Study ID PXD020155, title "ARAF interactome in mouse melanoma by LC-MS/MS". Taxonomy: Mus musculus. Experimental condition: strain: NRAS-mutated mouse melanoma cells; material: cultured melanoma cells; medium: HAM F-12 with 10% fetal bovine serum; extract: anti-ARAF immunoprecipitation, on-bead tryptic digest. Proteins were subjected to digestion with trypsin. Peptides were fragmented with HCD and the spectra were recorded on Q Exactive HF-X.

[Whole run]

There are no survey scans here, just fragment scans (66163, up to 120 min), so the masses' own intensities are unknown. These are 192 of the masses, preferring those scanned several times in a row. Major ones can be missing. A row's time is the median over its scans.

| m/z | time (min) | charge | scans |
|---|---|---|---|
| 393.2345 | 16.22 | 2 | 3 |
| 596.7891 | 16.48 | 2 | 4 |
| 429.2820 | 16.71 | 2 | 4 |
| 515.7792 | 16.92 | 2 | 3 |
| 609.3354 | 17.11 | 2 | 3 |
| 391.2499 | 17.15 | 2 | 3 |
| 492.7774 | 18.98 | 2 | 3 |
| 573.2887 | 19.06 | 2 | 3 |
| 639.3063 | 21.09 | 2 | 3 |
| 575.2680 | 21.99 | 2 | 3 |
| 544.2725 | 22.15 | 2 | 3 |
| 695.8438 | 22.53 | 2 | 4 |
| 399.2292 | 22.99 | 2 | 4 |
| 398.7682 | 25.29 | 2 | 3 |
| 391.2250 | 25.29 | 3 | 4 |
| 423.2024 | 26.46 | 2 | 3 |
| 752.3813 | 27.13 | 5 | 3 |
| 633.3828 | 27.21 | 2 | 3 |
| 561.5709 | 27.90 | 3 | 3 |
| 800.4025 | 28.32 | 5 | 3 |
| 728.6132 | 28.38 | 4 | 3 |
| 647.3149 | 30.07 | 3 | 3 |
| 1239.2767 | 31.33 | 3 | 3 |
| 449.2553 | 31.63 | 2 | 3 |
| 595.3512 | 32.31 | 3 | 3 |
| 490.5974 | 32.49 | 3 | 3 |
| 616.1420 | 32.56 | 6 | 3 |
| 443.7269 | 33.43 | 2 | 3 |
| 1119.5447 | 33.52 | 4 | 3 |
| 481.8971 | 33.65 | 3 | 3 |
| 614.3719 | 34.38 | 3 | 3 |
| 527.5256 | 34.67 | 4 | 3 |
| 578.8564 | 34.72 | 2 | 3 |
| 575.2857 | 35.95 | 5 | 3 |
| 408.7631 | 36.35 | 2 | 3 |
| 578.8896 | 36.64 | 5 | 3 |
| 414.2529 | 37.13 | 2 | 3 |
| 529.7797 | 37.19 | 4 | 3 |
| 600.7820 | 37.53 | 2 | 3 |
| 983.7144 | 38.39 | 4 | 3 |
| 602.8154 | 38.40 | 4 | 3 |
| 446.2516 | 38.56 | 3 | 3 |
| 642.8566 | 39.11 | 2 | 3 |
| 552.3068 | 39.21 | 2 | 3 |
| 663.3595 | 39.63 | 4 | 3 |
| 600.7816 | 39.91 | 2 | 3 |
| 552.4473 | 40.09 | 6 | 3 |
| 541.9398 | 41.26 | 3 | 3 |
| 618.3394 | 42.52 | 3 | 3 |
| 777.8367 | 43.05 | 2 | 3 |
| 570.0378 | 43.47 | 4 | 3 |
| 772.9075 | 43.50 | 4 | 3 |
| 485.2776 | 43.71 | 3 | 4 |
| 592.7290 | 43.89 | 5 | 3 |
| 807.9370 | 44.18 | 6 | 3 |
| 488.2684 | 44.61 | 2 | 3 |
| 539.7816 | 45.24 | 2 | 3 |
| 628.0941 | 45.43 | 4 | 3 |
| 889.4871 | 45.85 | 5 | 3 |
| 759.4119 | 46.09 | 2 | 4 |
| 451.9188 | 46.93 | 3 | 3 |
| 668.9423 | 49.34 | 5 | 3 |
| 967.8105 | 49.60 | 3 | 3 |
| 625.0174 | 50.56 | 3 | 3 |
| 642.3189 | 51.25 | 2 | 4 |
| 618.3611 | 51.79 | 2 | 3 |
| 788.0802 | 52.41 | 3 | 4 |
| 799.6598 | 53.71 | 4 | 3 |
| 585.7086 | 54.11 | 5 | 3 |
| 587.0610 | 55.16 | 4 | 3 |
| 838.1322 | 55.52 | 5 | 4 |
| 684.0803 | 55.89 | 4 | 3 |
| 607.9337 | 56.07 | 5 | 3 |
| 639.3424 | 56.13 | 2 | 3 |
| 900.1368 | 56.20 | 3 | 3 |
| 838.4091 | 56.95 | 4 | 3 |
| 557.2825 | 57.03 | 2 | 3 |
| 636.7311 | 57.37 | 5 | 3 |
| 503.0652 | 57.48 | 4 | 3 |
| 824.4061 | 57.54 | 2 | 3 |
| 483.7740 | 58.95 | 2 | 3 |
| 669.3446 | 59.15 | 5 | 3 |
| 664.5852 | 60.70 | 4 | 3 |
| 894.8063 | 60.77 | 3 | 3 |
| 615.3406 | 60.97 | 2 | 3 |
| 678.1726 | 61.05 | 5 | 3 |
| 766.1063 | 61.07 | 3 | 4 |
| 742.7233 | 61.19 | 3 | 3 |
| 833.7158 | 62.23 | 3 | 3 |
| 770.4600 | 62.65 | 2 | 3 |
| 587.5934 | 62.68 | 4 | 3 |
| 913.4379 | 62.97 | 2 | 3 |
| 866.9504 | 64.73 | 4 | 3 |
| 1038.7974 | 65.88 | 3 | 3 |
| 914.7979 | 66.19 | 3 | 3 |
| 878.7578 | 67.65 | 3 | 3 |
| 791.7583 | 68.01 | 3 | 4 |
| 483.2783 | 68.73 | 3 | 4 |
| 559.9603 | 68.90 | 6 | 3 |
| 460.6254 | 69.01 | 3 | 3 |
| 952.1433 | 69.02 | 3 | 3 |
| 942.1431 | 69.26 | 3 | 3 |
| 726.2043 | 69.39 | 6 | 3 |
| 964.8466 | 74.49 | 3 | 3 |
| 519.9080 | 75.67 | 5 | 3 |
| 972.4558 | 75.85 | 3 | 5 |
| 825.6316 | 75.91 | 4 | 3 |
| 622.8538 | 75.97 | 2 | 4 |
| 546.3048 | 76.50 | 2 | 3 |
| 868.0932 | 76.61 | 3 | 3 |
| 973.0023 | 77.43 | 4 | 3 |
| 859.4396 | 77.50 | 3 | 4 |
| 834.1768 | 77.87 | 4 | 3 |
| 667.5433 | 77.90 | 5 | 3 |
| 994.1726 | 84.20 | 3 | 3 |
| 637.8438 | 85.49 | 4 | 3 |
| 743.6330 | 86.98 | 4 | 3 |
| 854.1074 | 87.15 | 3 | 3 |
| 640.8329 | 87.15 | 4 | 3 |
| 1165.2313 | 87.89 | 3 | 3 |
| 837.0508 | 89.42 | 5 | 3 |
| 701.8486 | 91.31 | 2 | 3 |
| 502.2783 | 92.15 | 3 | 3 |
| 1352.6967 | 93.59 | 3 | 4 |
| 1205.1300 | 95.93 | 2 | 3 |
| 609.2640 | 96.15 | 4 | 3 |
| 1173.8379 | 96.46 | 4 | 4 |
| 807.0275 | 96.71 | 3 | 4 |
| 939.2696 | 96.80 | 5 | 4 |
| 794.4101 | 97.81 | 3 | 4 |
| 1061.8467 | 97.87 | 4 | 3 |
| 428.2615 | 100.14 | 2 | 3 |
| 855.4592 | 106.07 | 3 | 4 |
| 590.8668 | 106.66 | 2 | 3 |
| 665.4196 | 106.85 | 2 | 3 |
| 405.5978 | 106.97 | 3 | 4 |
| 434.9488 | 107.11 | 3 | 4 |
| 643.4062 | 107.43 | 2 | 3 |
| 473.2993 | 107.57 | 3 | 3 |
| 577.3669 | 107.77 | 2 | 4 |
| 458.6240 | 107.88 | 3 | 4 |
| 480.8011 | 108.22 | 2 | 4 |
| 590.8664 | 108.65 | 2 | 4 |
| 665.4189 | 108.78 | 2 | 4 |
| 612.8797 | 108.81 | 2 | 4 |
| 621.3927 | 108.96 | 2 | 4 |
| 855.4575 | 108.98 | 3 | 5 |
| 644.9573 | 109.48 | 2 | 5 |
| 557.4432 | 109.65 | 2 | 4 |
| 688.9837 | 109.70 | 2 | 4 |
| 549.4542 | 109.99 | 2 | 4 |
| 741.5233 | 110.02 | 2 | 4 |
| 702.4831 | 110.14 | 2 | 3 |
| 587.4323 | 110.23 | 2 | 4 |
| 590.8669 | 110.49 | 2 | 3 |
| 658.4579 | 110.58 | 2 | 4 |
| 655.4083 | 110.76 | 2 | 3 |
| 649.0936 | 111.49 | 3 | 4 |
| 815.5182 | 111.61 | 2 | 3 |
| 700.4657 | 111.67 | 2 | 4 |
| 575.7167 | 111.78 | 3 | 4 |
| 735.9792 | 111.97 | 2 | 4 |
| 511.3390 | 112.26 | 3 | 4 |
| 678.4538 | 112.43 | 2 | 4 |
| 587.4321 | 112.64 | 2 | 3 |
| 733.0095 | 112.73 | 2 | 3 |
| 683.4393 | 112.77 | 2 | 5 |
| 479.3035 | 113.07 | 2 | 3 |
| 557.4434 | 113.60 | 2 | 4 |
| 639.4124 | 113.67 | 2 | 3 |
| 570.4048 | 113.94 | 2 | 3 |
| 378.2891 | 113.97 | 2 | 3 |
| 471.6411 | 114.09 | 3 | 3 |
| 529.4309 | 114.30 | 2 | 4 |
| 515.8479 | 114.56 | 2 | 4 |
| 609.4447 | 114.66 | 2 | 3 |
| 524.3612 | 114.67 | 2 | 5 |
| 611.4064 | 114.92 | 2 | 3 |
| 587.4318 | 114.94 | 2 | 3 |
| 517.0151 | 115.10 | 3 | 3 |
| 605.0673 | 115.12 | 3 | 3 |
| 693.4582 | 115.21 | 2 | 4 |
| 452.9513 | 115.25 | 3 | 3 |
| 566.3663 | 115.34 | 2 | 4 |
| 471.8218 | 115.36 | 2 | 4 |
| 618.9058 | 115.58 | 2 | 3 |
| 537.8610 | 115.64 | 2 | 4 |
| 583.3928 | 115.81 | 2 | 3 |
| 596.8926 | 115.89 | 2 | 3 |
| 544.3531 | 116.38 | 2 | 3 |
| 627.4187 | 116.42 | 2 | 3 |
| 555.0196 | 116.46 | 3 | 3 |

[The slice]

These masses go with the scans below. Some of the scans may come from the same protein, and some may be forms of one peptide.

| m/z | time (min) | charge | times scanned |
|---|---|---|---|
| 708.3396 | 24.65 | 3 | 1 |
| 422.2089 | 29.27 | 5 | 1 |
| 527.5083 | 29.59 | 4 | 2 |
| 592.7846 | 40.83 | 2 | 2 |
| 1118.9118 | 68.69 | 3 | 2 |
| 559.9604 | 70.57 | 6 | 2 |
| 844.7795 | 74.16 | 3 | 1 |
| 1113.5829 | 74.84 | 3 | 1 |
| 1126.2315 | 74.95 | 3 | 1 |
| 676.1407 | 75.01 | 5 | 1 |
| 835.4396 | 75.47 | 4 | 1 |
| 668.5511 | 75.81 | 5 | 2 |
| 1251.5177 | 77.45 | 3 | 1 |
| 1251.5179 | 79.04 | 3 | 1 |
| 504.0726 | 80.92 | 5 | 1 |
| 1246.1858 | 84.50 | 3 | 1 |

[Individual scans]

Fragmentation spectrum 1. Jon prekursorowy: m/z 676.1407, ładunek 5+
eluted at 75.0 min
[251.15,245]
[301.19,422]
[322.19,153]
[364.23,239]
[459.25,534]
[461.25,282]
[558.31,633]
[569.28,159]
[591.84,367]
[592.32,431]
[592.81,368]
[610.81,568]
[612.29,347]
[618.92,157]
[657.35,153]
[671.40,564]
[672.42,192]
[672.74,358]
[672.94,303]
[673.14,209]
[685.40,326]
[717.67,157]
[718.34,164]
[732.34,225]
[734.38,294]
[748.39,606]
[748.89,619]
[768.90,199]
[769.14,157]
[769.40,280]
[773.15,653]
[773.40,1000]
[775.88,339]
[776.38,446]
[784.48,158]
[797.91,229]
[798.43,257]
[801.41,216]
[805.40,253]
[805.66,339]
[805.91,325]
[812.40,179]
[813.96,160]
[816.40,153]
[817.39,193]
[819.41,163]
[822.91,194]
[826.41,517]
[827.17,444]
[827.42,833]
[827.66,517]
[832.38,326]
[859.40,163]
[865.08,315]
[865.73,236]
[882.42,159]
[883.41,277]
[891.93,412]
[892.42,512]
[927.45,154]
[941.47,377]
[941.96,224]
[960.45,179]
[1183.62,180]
Sequences that fit: none found

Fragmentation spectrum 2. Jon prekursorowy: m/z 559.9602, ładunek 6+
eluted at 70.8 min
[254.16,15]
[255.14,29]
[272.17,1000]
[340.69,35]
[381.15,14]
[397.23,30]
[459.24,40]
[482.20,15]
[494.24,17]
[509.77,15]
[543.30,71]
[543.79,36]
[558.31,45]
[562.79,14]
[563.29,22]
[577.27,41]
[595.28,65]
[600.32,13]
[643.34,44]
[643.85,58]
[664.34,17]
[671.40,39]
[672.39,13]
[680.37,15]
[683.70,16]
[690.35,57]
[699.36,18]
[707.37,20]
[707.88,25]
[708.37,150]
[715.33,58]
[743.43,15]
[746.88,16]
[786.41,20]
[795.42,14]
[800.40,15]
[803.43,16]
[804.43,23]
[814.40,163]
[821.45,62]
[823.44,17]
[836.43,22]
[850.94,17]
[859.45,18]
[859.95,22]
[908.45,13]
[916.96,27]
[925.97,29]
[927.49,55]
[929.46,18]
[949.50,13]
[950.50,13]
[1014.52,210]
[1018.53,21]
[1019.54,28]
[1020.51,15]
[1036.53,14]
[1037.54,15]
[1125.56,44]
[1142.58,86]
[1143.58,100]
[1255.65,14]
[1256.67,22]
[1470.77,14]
Sequences that fit:
1) ASEPAGGPRREDIVDTM[+15.9949]VFKPSDVLLVHFR (confidence 60%)
Protein: Ataxin-2-like protein (Atxn2l, Q7TQH0), if the peptide is right
Annotation:
459.24  y3+
558.31  y4+
671.40  y5+
786.41  b22+++
Another precursor seems to contribute: IDQHTLLQSIVNRTDLDPR (4+), giving y2+ 272.17, b4+ 494.24, b5+ 595.28, b6+ 708.37, b7+ 821.45

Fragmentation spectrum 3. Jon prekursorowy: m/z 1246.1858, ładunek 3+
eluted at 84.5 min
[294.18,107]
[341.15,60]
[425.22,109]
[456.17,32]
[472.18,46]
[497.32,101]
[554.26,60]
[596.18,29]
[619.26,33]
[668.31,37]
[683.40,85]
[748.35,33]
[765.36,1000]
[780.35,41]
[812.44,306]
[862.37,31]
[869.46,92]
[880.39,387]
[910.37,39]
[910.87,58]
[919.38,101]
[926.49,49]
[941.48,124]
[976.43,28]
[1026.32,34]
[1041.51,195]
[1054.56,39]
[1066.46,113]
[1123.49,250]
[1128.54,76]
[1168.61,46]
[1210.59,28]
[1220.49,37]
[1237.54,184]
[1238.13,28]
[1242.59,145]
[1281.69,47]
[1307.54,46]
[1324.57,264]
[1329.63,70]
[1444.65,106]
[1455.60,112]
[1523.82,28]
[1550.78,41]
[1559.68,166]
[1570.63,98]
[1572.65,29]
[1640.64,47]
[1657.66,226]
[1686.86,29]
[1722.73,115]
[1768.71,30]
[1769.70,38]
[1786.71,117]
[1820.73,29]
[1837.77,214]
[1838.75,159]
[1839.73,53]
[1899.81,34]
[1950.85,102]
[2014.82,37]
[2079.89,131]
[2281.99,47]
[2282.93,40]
Sequences that fit:
1) VLQRWEGGDSNSDDYDLESDMSNGWDPNEMFK (confidence 99%)
Protein: Ataxin-2-like protein (Atxn2l, Q7TQH0)
Annotation:
294.18  y2+
341.15  int PNE
425.22  y3+
456.17  int DPNE
497.32  b4+
554.26  y4+
619.26  int PNEMF
668.31  y5+
683.40  b5+
765.36  y6+
780.35  b14++
812.44  b6+
862.37  y7-H2O+
869.46  b7+
880.39  y7+
910.37  b16-H2O++
910.87  b16-NH3++
919.38  b16++
926.49  b8+
1041.51  b9+
1066.46  y8+
1123.49  y9+
1128.54  b10+
1220.49  y10-NH3+
1237.54  y10+
1242.59  b11+
1307.54  b23++
1324.57  y11+
1329.63  b12+
1444.65  b13+
1455.60  y12+
1559.68  b14+
1570.63  y13+
1640.64  y14-NH3+
1657.66  y14+
1722.73  b15+
1768.71  y15-H2O+
1769.70  y15-NH3+
1786.71  y15+
1820.73  b16-NH3+
1837.77  b16+
1899.81  y16+
1950.85  b17+
2014.82  y17+
2079.89  b18+

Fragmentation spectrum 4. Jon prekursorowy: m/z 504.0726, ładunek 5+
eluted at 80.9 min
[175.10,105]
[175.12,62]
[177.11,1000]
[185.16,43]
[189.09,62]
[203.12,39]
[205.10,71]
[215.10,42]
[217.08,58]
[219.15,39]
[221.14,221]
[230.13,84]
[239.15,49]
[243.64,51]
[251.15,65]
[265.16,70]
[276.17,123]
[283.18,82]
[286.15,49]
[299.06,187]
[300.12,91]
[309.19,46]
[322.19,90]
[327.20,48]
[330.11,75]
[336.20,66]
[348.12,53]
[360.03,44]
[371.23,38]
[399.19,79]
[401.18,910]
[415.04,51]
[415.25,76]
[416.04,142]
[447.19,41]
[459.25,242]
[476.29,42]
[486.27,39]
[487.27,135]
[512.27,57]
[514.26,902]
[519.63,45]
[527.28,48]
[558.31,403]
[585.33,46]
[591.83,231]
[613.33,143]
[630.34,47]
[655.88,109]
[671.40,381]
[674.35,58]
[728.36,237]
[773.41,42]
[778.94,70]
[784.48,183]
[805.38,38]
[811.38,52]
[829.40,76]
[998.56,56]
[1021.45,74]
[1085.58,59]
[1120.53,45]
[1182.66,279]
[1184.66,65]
Sequences that fit:
1) REDIVDTMVFKPSDVLLVHFR (confidence 99%)
Protein: Ataxin-2-like protein (Atxn2l, Q7TQH0)
Annotation:
175.12  y1+
189.09  int DT-CO
215.10  int VD
217.08  int DT
230.13  y3++
276.17  int FK
286.15  b2+
300.12  int PSD
322.19  y2+
330.11  int DTM-H2O
336.20  y5++
348.12  int DTM
399.19  int PSDV
401.18  b3+
447.19  int VDTM
459.25  y3+
486.27  a4+
512.27  int PSDVL
514.26  b4+
519.63  y13+++
558.31  y4+
585.33  a5+
591.83  y10++
613.33  b5+
655.88  y11++
671.40  y5+
728.36  b6+
778.94  y13++
784.48  y6+
811.38  b7-H2O+
829.40  b7+
1182.66  y10+

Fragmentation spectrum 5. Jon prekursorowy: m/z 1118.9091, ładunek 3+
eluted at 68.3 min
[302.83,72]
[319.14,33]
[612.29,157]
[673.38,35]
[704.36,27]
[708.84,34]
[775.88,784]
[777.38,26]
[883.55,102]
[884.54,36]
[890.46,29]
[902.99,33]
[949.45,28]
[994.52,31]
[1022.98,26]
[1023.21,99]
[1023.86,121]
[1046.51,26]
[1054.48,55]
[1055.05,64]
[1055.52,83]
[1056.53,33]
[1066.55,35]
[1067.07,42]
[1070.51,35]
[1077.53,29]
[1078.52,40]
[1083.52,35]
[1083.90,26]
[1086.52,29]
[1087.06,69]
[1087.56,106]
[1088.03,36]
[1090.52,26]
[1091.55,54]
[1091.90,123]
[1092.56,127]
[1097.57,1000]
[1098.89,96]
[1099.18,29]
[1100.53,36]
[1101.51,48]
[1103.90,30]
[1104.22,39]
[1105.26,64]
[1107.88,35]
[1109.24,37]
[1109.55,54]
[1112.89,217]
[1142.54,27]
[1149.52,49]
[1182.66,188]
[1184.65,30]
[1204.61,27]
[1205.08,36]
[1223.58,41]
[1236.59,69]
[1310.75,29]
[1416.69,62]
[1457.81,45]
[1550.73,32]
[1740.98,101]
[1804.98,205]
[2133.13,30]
Sequences that fit:
1) ASEPAGGPRREDIVDTM[+15.9949]VFKPSDVLLVHFR (confidence 60%)
Protein: Ataxin-2-like protein (Atxn2l, Q7TQH0), if the peptide is right
Annotation:
612.29  b12++
775.88  b15++
883.55  y7+
902.99  y15++
949.45  b18++
1022.98  b19++
1023.21  y27+++
1078.52  b20-NH3++
1087.06  b20++
1087.56  b20++ iso1
1090.52  b11-H2O+
1097.57  parent-CH4SO+++
1112.89  parent-H2O+++
1182.66  y10+
1223.58  b12+
1236.59  b23++
1310.75  y11+
1457.81  y12+
1550.73  b15+
1740.98  y15-CH4SO+
1804.98  y15+

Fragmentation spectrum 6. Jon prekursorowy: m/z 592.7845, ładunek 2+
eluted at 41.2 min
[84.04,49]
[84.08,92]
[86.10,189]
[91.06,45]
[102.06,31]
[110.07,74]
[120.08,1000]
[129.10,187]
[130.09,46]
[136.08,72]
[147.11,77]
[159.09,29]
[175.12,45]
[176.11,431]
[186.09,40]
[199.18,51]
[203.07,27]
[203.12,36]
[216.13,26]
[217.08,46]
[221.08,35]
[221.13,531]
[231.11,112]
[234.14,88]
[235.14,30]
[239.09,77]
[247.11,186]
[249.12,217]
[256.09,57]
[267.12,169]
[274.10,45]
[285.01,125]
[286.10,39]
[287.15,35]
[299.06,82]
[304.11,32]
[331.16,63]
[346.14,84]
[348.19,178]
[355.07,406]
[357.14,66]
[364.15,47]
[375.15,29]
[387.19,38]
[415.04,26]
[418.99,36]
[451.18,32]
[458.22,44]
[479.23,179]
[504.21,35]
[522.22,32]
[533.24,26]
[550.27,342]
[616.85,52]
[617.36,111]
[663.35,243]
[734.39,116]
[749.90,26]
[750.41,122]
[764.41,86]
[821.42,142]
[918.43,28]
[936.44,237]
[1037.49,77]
Sequences that fit:
1) FTDSAIAMNSK (confidence 99%)
Protein: Ataxin-2-like protein (Atxn2l, Q7TQH0)
Annotation:
84.08  imm(K-NH3)
86.10  imm(L/I)
120.08  imm(F)
129.10  y1-H2O+
130.09  y1-NH3+
147.11  y1+
203.07  int DS
216.13  y2-H2O+
217.08  int TD
221.13  a2+
231.11  b2-H2O+
234.14  y2+
249.12  b2+
256.09  int DSA-H2O
274.10  int DSA
286.10  int TDS-H2O
304.11  int TDS
331.16  y3-NH3+
346.14  b3-H2O+
348.19  y3+
364.15  b3+
375.15  int TDSA
387.19  int DSAI
451.18  b4+
479.23  y4+
504.21  b5-H2O+
522.22  b5+
533.24  y5-NH3+
550.27  y5+
663.35  y6+
734.39  y7+
821.42  y8+
936.44  y9+
1037.49  y10+

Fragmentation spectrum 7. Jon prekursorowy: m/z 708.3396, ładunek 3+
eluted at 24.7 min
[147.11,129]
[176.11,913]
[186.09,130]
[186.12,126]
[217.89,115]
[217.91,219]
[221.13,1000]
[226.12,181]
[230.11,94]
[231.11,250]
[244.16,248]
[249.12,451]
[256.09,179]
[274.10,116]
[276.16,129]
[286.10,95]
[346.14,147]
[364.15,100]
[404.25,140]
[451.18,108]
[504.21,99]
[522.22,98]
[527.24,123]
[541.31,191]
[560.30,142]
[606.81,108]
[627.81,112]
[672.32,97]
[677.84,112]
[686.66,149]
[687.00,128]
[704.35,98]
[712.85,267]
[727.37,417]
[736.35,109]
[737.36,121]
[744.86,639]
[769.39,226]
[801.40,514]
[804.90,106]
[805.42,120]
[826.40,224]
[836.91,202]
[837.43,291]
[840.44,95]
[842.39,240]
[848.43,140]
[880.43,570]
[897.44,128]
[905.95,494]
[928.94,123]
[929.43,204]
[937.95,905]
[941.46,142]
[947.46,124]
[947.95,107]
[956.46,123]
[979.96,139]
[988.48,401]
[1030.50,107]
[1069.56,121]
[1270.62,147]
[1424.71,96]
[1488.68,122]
Compared with scan 6, this peptide measures about 938.44 Da heavier. Shared peaks include that scan's b2+, b3+, b4+, b5+ and y1+.
Sequences that fit:
1) FTDSAIAM[+15.9949]NSKVN[+0.9840]GEHKEK (confidence 99%)
Protein: Ataxin-2-like protein (Atxn2l, Q7TQH0)
Annotation:
147.11  y1+
221.13  a2+
231.11  b2-H2O+
249.12  b2+
256.09  int DSA-H2O
274.10  int DSA
276.16  y2+
346.14  b3-H2O+
364.15  b3+
404.25  y3+
451.18  b4+
504.21  b5-H2O+
522.22  b5+
541.31  y4+
687.00  parent-CH4SO+++
727.37  y6+
736.35  y13-NH3++
744.86  y13++
801.40  y14++
836.91  y15++
842.39  y7+
848.43  y16-CH4SO++
880.43  y16++
905.95  y17-CH4SO++
928.94  y17-H2O++
929.43  y17-NH3++
937.95  y17++
941.46  y8+
988.48  y18++
1069.56  y9+
1424.71  y13-CH4SO+

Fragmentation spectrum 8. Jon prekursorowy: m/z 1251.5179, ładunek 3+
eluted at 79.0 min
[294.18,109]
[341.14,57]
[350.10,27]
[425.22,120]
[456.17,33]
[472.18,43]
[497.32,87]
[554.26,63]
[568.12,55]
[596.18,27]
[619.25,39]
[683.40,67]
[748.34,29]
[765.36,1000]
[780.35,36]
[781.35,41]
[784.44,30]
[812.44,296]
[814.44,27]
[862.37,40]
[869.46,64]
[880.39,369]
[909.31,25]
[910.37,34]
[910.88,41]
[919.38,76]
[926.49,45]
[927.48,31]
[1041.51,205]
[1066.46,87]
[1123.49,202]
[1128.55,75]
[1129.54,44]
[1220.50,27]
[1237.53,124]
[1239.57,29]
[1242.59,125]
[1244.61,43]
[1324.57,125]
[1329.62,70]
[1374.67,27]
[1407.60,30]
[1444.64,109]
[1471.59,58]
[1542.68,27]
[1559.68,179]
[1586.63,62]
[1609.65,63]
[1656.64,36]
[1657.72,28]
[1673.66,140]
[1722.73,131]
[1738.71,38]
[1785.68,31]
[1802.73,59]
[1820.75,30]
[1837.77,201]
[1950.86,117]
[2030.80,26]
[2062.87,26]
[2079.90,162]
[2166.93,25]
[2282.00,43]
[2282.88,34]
Against scan 3, the neutral mass is about 16.00 Da heavier. Shared peaks include that scan's y3+, y4+, y6+, y7+, y8+, y9+, y10+ and y11+. Moved by the same mass: that scan's y12+ to 1471.59, y13+ to 1586.63, y14+ to 1673.66, y15+ to 1802.73, y17+ to 2030.80.
Sequences that fit:
1) VLQRWEGGDSNSDDYDLESDM[+15.9949]SNGWDPNEMFK (confidence 99%)
Protein: Ataxin-2-like protein (Atxn2l, Q7TQH0)
Annotation:
294.18  y2+
341.14  int PNE
350.10  int SDM[+15.9949]
425.22  y3+
456.17  int DPNE
497.32  b4+
554.26  y4+
619.25  int PNEMF
683.40  b5+
748.34  y6-NH3+
765.36  y6+
780.35  b14++
784.44  a6+
812.44  b6+
862.37  y7-H2O+
869.46  b7+
880.39  y7+
910.37  b16-H2O++
910.88  b16-NH3++
919.38  b16++
926.49  b8+
1041.51  b9+
1066.46  y8+
1123.49  y9+
1128.55  b10+
1220.50  y10-NH3+
1237.53  y10+
1242.59  b11+
1324.57  y11+
1329.62  b12+
1407.60  y12-CH4SO+
1444.64  b13+
1471.59  y12+
1559.68  b14+
1586.63  y13+
1609.65  y14-CH4SO+
1656.64  y14-NH3+
1673.66  y14+
1722.73  b15+
1785.68  y15-NH3+
1802.73  y15+
1820.75  b16-NH3+
1837.77  b16+
1950.86  b17+
2030.80  y17+
2062.87  b18-NH3+
2079.90  b18+
2166.93  b19+

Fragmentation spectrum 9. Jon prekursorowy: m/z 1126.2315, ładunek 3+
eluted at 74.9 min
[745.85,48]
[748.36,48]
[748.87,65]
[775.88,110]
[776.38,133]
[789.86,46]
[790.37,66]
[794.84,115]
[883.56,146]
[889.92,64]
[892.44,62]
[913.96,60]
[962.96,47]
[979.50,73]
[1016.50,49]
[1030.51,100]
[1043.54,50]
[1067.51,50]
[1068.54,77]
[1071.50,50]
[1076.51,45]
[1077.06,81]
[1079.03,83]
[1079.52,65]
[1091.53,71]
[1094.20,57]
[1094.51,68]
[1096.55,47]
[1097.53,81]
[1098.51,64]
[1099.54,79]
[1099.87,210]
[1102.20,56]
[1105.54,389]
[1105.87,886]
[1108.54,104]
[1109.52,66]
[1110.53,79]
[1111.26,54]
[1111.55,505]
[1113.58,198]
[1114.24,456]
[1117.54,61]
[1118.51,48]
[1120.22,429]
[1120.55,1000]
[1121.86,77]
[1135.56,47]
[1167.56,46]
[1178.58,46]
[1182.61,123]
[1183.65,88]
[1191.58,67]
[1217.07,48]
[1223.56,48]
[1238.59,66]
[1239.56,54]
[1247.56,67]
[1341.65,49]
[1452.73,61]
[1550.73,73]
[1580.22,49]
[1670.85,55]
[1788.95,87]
Sequences that fit:
1) ASEPAGGPRREDIVDTMVFKPSDVLLVHFR with a calcium ion in place of two protons (+37.947 Da) (unlocalised) (confidence 40%)
Protein: Ataxin-2-like protein (Atxn2l, Q7TQH0), if the peptide is right
Annotation:
775.88  b15++
776.38  b15++ iso1
913.96  y15++
962.96  y16-NH3++
979.50  b10+
1030.51  y27+++
1068.54  y18-H2O++
1079.03  b20++
1105.54  y9-H2O+
1108.54  b11+
1120.22  parent-H2O+++
1120.55  parent-NH3+++
1223.56  b12+
1247.56  b23++
1452.73  y25-NH3++
1550.73  b15+

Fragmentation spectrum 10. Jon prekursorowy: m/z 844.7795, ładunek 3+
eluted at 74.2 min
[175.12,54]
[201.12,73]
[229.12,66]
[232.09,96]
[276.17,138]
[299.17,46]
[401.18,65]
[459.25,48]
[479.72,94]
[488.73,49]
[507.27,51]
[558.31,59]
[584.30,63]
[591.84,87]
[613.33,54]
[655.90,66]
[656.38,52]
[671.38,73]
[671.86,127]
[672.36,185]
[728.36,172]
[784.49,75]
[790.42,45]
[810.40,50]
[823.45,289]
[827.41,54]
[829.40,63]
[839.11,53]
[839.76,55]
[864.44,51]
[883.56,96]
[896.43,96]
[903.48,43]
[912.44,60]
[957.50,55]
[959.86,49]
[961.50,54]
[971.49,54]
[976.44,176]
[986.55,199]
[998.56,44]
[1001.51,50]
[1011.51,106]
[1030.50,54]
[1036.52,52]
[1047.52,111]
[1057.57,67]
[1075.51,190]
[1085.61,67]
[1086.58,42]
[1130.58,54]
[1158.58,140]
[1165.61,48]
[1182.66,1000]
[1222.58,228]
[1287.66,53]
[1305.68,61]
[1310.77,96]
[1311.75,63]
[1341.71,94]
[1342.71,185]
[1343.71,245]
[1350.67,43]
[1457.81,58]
Relative to scan 4, the neutral mass is about 15.99 Da heavier. Shared peaks include that scan's b6+, b7+, y1+, y3+, y4+, y6+, y10+ and y10++.
Sequences that fit:
1) REDIVDTM[+15.9949]VFKPSDVLLVHFR (confidence 99%)
Protein: Ataxin-2-like protein (Atxn2l, Q7TQH0)
Annotation:
175.12  y1+
201.12  int DI-CO
229.12  int DI
276.17  int FK
401.18  b3+
459.25  y3+
479.72  b8-H2O++
488.73  b8++
558.31  y4+
591.84  y10++
613.33  b5+
655.90  y11++
728.36  b6+
784.49  y6+
823.45  parent-CH4SO+++
829.40  b7+
839.11  parent-NH3+++
883.56  y7+
912.44  b8-CH4SO+
976.44  b8+
1001.51  y17-NH3++
1011.51  b9-CH4SO+
1047.52  a9+
1057.57  y18-H2O++
1075.51  b9+
1085.61  y9+
1158.58  b10-CH4SO+
1165.61  y10-NH3+
1182.66  y10+
1222.58  b10+
1310.77  y11+
1350.67  b11+
1457.81  y12+

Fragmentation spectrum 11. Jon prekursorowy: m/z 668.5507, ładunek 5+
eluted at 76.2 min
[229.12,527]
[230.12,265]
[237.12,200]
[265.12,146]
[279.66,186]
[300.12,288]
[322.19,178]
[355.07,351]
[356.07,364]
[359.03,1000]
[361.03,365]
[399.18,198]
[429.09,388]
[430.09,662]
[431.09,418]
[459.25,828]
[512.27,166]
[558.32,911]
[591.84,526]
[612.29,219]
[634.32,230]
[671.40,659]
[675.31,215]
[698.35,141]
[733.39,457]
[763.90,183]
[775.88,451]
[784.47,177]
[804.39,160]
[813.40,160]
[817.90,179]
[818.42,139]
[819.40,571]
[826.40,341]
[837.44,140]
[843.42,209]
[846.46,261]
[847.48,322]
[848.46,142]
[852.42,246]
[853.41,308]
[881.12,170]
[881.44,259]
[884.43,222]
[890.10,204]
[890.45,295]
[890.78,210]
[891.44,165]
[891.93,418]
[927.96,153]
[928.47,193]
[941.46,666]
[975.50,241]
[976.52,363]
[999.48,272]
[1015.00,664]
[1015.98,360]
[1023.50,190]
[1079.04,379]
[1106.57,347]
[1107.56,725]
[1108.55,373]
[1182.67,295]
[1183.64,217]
Relative to scan 4, the neutral mass is about 822.39 Da heavier. Recurring here: that scan's y2+, y3+, y3++, y4+, y5+, y6+, y10+ and y10++. Moved by the same mass: that scan's b2+ to 1108.55 (b11+ here).
Sequences that fit:
1) ASEPAGGPRREDIVDTMVFKPSDVLLVHFR (confidence 90%)
Protein: Ataxin-2-like protein (Atxn2l, Q7TQH0)
Annotation:
229.12  int DI
230.12  y3++
279.66  y4++
300.12  int PSD
322.19  y2+
399.18  int PSDV
459.25  y3+
512.27  int PSDVL
558.32  y4+
591.84  y10++
612.29  b12++
671.40  y5+
775.88  b15++
784.47  y6+
817.90  b16-NH3++
819.40  b23+++
826.40  b16++
852.42  b24+++
890.10  b25+++
891.93  b17++
941.46  b18++
1015.00  b19++
1079.04  b20++
1108.55  b11+
1182.67  y10+

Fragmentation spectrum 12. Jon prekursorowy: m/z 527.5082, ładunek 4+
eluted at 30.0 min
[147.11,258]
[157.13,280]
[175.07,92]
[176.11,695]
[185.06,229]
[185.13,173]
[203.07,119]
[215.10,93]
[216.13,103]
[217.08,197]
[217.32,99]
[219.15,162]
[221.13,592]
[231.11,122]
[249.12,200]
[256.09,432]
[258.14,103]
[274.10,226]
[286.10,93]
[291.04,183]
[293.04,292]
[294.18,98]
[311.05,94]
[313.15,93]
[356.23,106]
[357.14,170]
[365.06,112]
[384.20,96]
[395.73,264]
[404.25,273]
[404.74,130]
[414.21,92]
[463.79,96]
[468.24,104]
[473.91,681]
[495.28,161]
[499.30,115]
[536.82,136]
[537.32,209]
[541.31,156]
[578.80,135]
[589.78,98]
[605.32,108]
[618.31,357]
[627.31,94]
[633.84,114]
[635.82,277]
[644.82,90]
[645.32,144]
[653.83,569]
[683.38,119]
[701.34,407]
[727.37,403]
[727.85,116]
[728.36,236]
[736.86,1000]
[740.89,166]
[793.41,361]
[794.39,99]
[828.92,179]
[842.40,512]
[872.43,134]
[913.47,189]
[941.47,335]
Compared with scan 7, the neutral mass is about 15.99 Da lighter. Shared peaks include scan 7's b2+, y1+, y3+, y4+, y6+, y7+ and y8+. Shifted by that mass, divided by the ion's charge: scan 7's y13++ to 736.86, y14++ to 793.41, y15++ to 828.92, y16++ to 872.43.
Sequences that fit:
1) FTDSAIAMNSKVN[+0.9840]GEHKEK (confidence 98%)
Protein: Ataxin-2-like protein (Atxn2l, Q7TQH0)
Annotation:
147.11  y1+
157.13  int AI-CO
175.07  int DS-CO
185.06  int DS-H2O
185.13  int AI
203.07  int DS
215.10  int VN[+0.9840]
216.13  int SK
217.08  int TD
221.13  a2+
231.11  b2-H2O+
249.12  b2+
256.09  int DSA-H2O
258.14  y2-H2O+
274.10  int DSA
404.25  y3+
541.31  y4+
578.80  y10++
627.31  y11-NH3++
635.82  y11++
701.34  y12++
727.37  y6+
727.85  y13-H2O++
736.86  y13++
793.41  y14++
828.92  y15++
842.40  y7+
872.43  y16++
941.47  y8+

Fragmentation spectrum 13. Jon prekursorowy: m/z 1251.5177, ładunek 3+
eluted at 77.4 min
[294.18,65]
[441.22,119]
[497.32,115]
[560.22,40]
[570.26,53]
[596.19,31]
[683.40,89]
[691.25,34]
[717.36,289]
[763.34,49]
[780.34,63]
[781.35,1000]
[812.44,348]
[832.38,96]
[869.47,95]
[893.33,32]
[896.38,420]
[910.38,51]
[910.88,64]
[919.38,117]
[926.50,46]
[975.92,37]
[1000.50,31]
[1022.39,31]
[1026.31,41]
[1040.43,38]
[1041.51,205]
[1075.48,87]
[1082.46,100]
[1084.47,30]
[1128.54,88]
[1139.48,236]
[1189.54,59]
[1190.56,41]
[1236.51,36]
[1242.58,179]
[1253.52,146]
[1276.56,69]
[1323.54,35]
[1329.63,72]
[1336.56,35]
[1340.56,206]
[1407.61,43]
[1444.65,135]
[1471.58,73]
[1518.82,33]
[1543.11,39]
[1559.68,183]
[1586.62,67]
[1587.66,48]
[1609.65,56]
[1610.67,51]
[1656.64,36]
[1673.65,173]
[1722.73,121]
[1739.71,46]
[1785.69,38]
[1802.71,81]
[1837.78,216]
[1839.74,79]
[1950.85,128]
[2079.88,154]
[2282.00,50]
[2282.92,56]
Same precursor as scan 8, but 2 min earlier. A modification may sit on another residue here, which would move the fragments between the two sites. The peaks in common include scan 8's b16++, b17+, b18+, y2+, y12+, y13+, y14+ and y15+.
Sequences that fit:
1) VLQRWEGGDSNSDDYDLESDMSNGWDPNEM[+15.9949]FK (confidence 99%)
Protein: Ataxin-2-like protein (Atxn2l, Q7TQH0)
Annotation:
294.18  y2+
441.22  y3+
497.32  b4+
570.26  y4+
683.40  b5+
717.36  y6-CH4SO+
763.34  y6-H2O+
780.34  b14++
781.35  y6+
812.44  b6+
832.38  y7-CH4SO+
869.47  b7+
896.38  y7+
910.38  b16-H2O++
910.88  b16-NH3++
919.38  b16++
975.92  b17++
1041.51  b9+
1075.48  y9-CH4SO+
1082.46  y8+
1128.54  b10+
1139.48  y9+
1236.51  y10-NH3+
1242.58  b11+
1253.52  y10+
1276.56  y11-CH4SO+
1323.54  y11-NH3+
1329.63  b12+
1340.56  y11+
1407.61  y12-CH4SO+
1444.65  b13+
1471.58  y12+
1559.68  b14+
1586.62  y13+
1609.65  y14-CH4SO+
1673.65  y14+
1722.73  b15+
1785.69  y15-NH3+
1802.71  y15+
1837.78  b16+
1950.85  b17+
2079.88  b18+

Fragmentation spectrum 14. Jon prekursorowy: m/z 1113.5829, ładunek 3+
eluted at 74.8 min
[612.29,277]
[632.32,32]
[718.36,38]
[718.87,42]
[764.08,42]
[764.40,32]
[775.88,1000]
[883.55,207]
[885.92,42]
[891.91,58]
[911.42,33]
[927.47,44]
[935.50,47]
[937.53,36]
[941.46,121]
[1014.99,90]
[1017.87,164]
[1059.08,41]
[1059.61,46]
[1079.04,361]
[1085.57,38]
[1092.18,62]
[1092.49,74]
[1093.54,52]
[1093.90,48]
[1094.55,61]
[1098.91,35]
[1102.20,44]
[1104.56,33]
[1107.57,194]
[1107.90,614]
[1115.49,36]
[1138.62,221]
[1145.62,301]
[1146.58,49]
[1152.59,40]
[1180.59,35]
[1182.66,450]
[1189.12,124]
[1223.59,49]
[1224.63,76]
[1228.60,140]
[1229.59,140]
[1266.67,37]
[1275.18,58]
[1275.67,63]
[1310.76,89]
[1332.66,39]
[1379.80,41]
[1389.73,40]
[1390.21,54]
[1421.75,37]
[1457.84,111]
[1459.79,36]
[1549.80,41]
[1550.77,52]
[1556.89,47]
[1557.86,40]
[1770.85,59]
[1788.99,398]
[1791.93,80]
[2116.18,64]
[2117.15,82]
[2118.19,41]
The same neutral mass as scan 11, at another charge. Shared peaks include that scan's b12++, b15++, b17++, b18++, b19++, b20++ and y10+.
Sequences that fit:
1) ASEPAGGPRREDIVDTMVFKPSDVLLVHFR (confidence 90%)
Protein: Ataxin-2-like protein (Atxn2l, Q7TQH0)
Annotation:
612.29  b12++
718.36  b14++
718.87  b14++ iso1
775.88  b15++
883.55  y7+
891.91  b17++
941.46  b18++
1014.99  b19++
1079.04  b20++
1107.57  parent-H2O+++
1107.90  parent-NH3+++
1182.66  y10+
1223.59  b12+
1228.60  b23++
1310.76  y11+
1457.84  y12+
1550.77  b15+
1556.89  y13+
1788.99  y15+
2116.18  y18+

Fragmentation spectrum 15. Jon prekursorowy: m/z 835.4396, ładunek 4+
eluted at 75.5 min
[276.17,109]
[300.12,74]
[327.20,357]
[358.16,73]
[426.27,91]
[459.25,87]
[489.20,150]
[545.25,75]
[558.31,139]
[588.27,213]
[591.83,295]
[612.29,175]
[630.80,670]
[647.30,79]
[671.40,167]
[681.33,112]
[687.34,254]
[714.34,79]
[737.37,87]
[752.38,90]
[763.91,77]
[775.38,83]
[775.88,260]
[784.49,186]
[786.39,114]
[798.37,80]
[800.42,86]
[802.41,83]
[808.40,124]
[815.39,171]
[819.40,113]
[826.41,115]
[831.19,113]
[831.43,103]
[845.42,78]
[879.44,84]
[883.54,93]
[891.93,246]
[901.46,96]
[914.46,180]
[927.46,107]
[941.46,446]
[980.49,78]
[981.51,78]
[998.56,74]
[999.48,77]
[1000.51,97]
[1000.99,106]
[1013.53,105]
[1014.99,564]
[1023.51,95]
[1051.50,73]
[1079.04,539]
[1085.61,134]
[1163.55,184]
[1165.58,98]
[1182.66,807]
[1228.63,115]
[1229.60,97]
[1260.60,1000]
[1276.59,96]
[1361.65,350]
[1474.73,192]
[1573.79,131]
Same neutral mass as scan 14, at another charge. The peaks in common include that scan's b12++, b15++, b17++, b18++, b19++, b20++, y7+ and y10+.
Sequences that fit:
1) ASEPAGGPRREDIVDTMVFKPSDVLLVHFR (confidence 90%)
Protein: Ataxin-2-like protein (Atxn2l, Q7TQH0)
Annotation:
276.17  int FK
300.12  int PSD
358.16  int EDI
459.25  y3+
558.31  y4+
591.83  y10++
612.29  b12++
671.40  y5+
775.88  b15++
784.49  y6+
819.40  b23+++
826.41  b16++
831.19  parent-NH3++++
831.43  parent-NH3++++ iso1
883.54  y7+
891.93  b17++
941.46  b18++
1014.99  b19++
1079.04  b20++
1085.61  y9+
1182.66  y10+
1573.79  b29-H2O++

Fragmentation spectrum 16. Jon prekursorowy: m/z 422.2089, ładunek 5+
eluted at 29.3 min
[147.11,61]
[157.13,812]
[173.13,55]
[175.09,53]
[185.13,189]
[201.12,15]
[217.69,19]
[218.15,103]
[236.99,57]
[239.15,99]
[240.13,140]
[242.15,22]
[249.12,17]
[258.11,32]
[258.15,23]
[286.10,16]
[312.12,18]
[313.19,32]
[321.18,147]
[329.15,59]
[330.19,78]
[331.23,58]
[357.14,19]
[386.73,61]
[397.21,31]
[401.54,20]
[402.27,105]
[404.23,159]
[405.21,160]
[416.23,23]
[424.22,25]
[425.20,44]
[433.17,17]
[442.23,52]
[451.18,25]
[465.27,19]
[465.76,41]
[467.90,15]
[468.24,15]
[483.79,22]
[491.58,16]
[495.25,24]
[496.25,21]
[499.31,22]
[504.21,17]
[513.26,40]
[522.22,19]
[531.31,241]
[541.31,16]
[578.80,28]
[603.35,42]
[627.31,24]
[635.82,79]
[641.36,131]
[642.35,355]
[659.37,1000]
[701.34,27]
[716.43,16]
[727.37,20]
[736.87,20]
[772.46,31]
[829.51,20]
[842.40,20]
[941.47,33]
Same neutral mass as scan 12, in a different charge state. Recurring here: that scan's y4+, y6+, y7+, y8+, y10++, y11++, y12++ and y13++.
Sequences that fit:
1) FTDSAIAMNSKVN[+0.9840]GEHKEK (confidence 90%)
Protein: Ataxin-2-like protein (Atxn2l, Q7TQH0)
Annotation:
147.11  y1+
249.12  b2+
258.15  y2-H2O+
424.22  y11+++
433.17  b4-H2O+
451.18  b4+
467.90  y12+++
491.58  y13+++
504.21  b5-H2O+
522.22  b5+
541.31  y4+
578.80  y10++
627.31  y11-NH3++
635.82  y11++
701.34  y12++
727.37  y6+
736.87  y13++
842.40  y7+
941.47  y8+

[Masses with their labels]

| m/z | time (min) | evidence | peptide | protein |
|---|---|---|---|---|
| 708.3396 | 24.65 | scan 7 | FTDSAIAM[+15.9949]NSKVN[+0.9840]GEHKEK | Atxn2l |
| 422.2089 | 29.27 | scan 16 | FTDSAIAMNSKVN[+0.9840]GEHKEK | Atxn2l |
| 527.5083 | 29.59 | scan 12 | FTDSAIAMNSKVN[+0.9840]GEHKEK | Atxn2l |
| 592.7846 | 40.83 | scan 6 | FTDSAIAMNSK | Atxn2l |
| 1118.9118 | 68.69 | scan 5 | ASEPAGGPRREDIVDTM[+15.9949]VFKPSDVLLVHFR (uncertain) | Atxn2l, if the peptide is right |
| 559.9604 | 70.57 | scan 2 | ASEPAGGPRREDIVDTM[+15.9949]VFKPSDVLLVHFR (uncertain) | Atxn2l, if the peptide is right |
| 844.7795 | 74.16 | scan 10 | REDIVDTM[+15.9949]VFKPSDVLLVHFR | Atxn2l |
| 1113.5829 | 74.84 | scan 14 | ASEPAGGPRREDIVDTMVFKPSDVLLVHFR | Atxn2l |
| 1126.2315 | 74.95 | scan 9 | ASEPAGGPRREDIVDTMVFKPSDVLLVHFR, carrying a calcium ion in place of two protons (+37.947 Da) at an undetermined site (only a guess) | Atxn2l, if the peptide is right |
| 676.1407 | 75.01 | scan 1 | unknown | - |
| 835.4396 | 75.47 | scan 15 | ASEPAGGPRREDIVDTMVFKPSDVLLVHFR | Atxn2l |
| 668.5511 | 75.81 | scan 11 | ASEPAGGPRREDIVDTMVFKPSDVLLVHFR | Atxn2l |
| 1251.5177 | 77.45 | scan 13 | VLQRWEGGDSNSDDYDLESDMSNGWDPNEM[+15.9949]FK | Atxn2l |
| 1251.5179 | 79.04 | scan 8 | VLQRWEGGDSNSDDYDLESDM[+15.9949]SNGWDPNEMFK | Atxn2l |
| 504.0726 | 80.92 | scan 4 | REDIVDTMVFKPSDVLLVHFR | Atxn2l |
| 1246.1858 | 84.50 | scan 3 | VLQRWEGGDSNSDDYDLESDMSNGWDPNEMFK | Atxn2l |

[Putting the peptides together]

- Scans 3, 4, 6, 7, 8, 10, 11, 12, 13, 14, 15 and 16: 5 peptides of Ataxin-2-like protein (Atxn2l, Q7TQH0). These scans cover residues 165-194 and 206-256 of its 1049 residues. Scans 2, 5 and 9 may belong here too.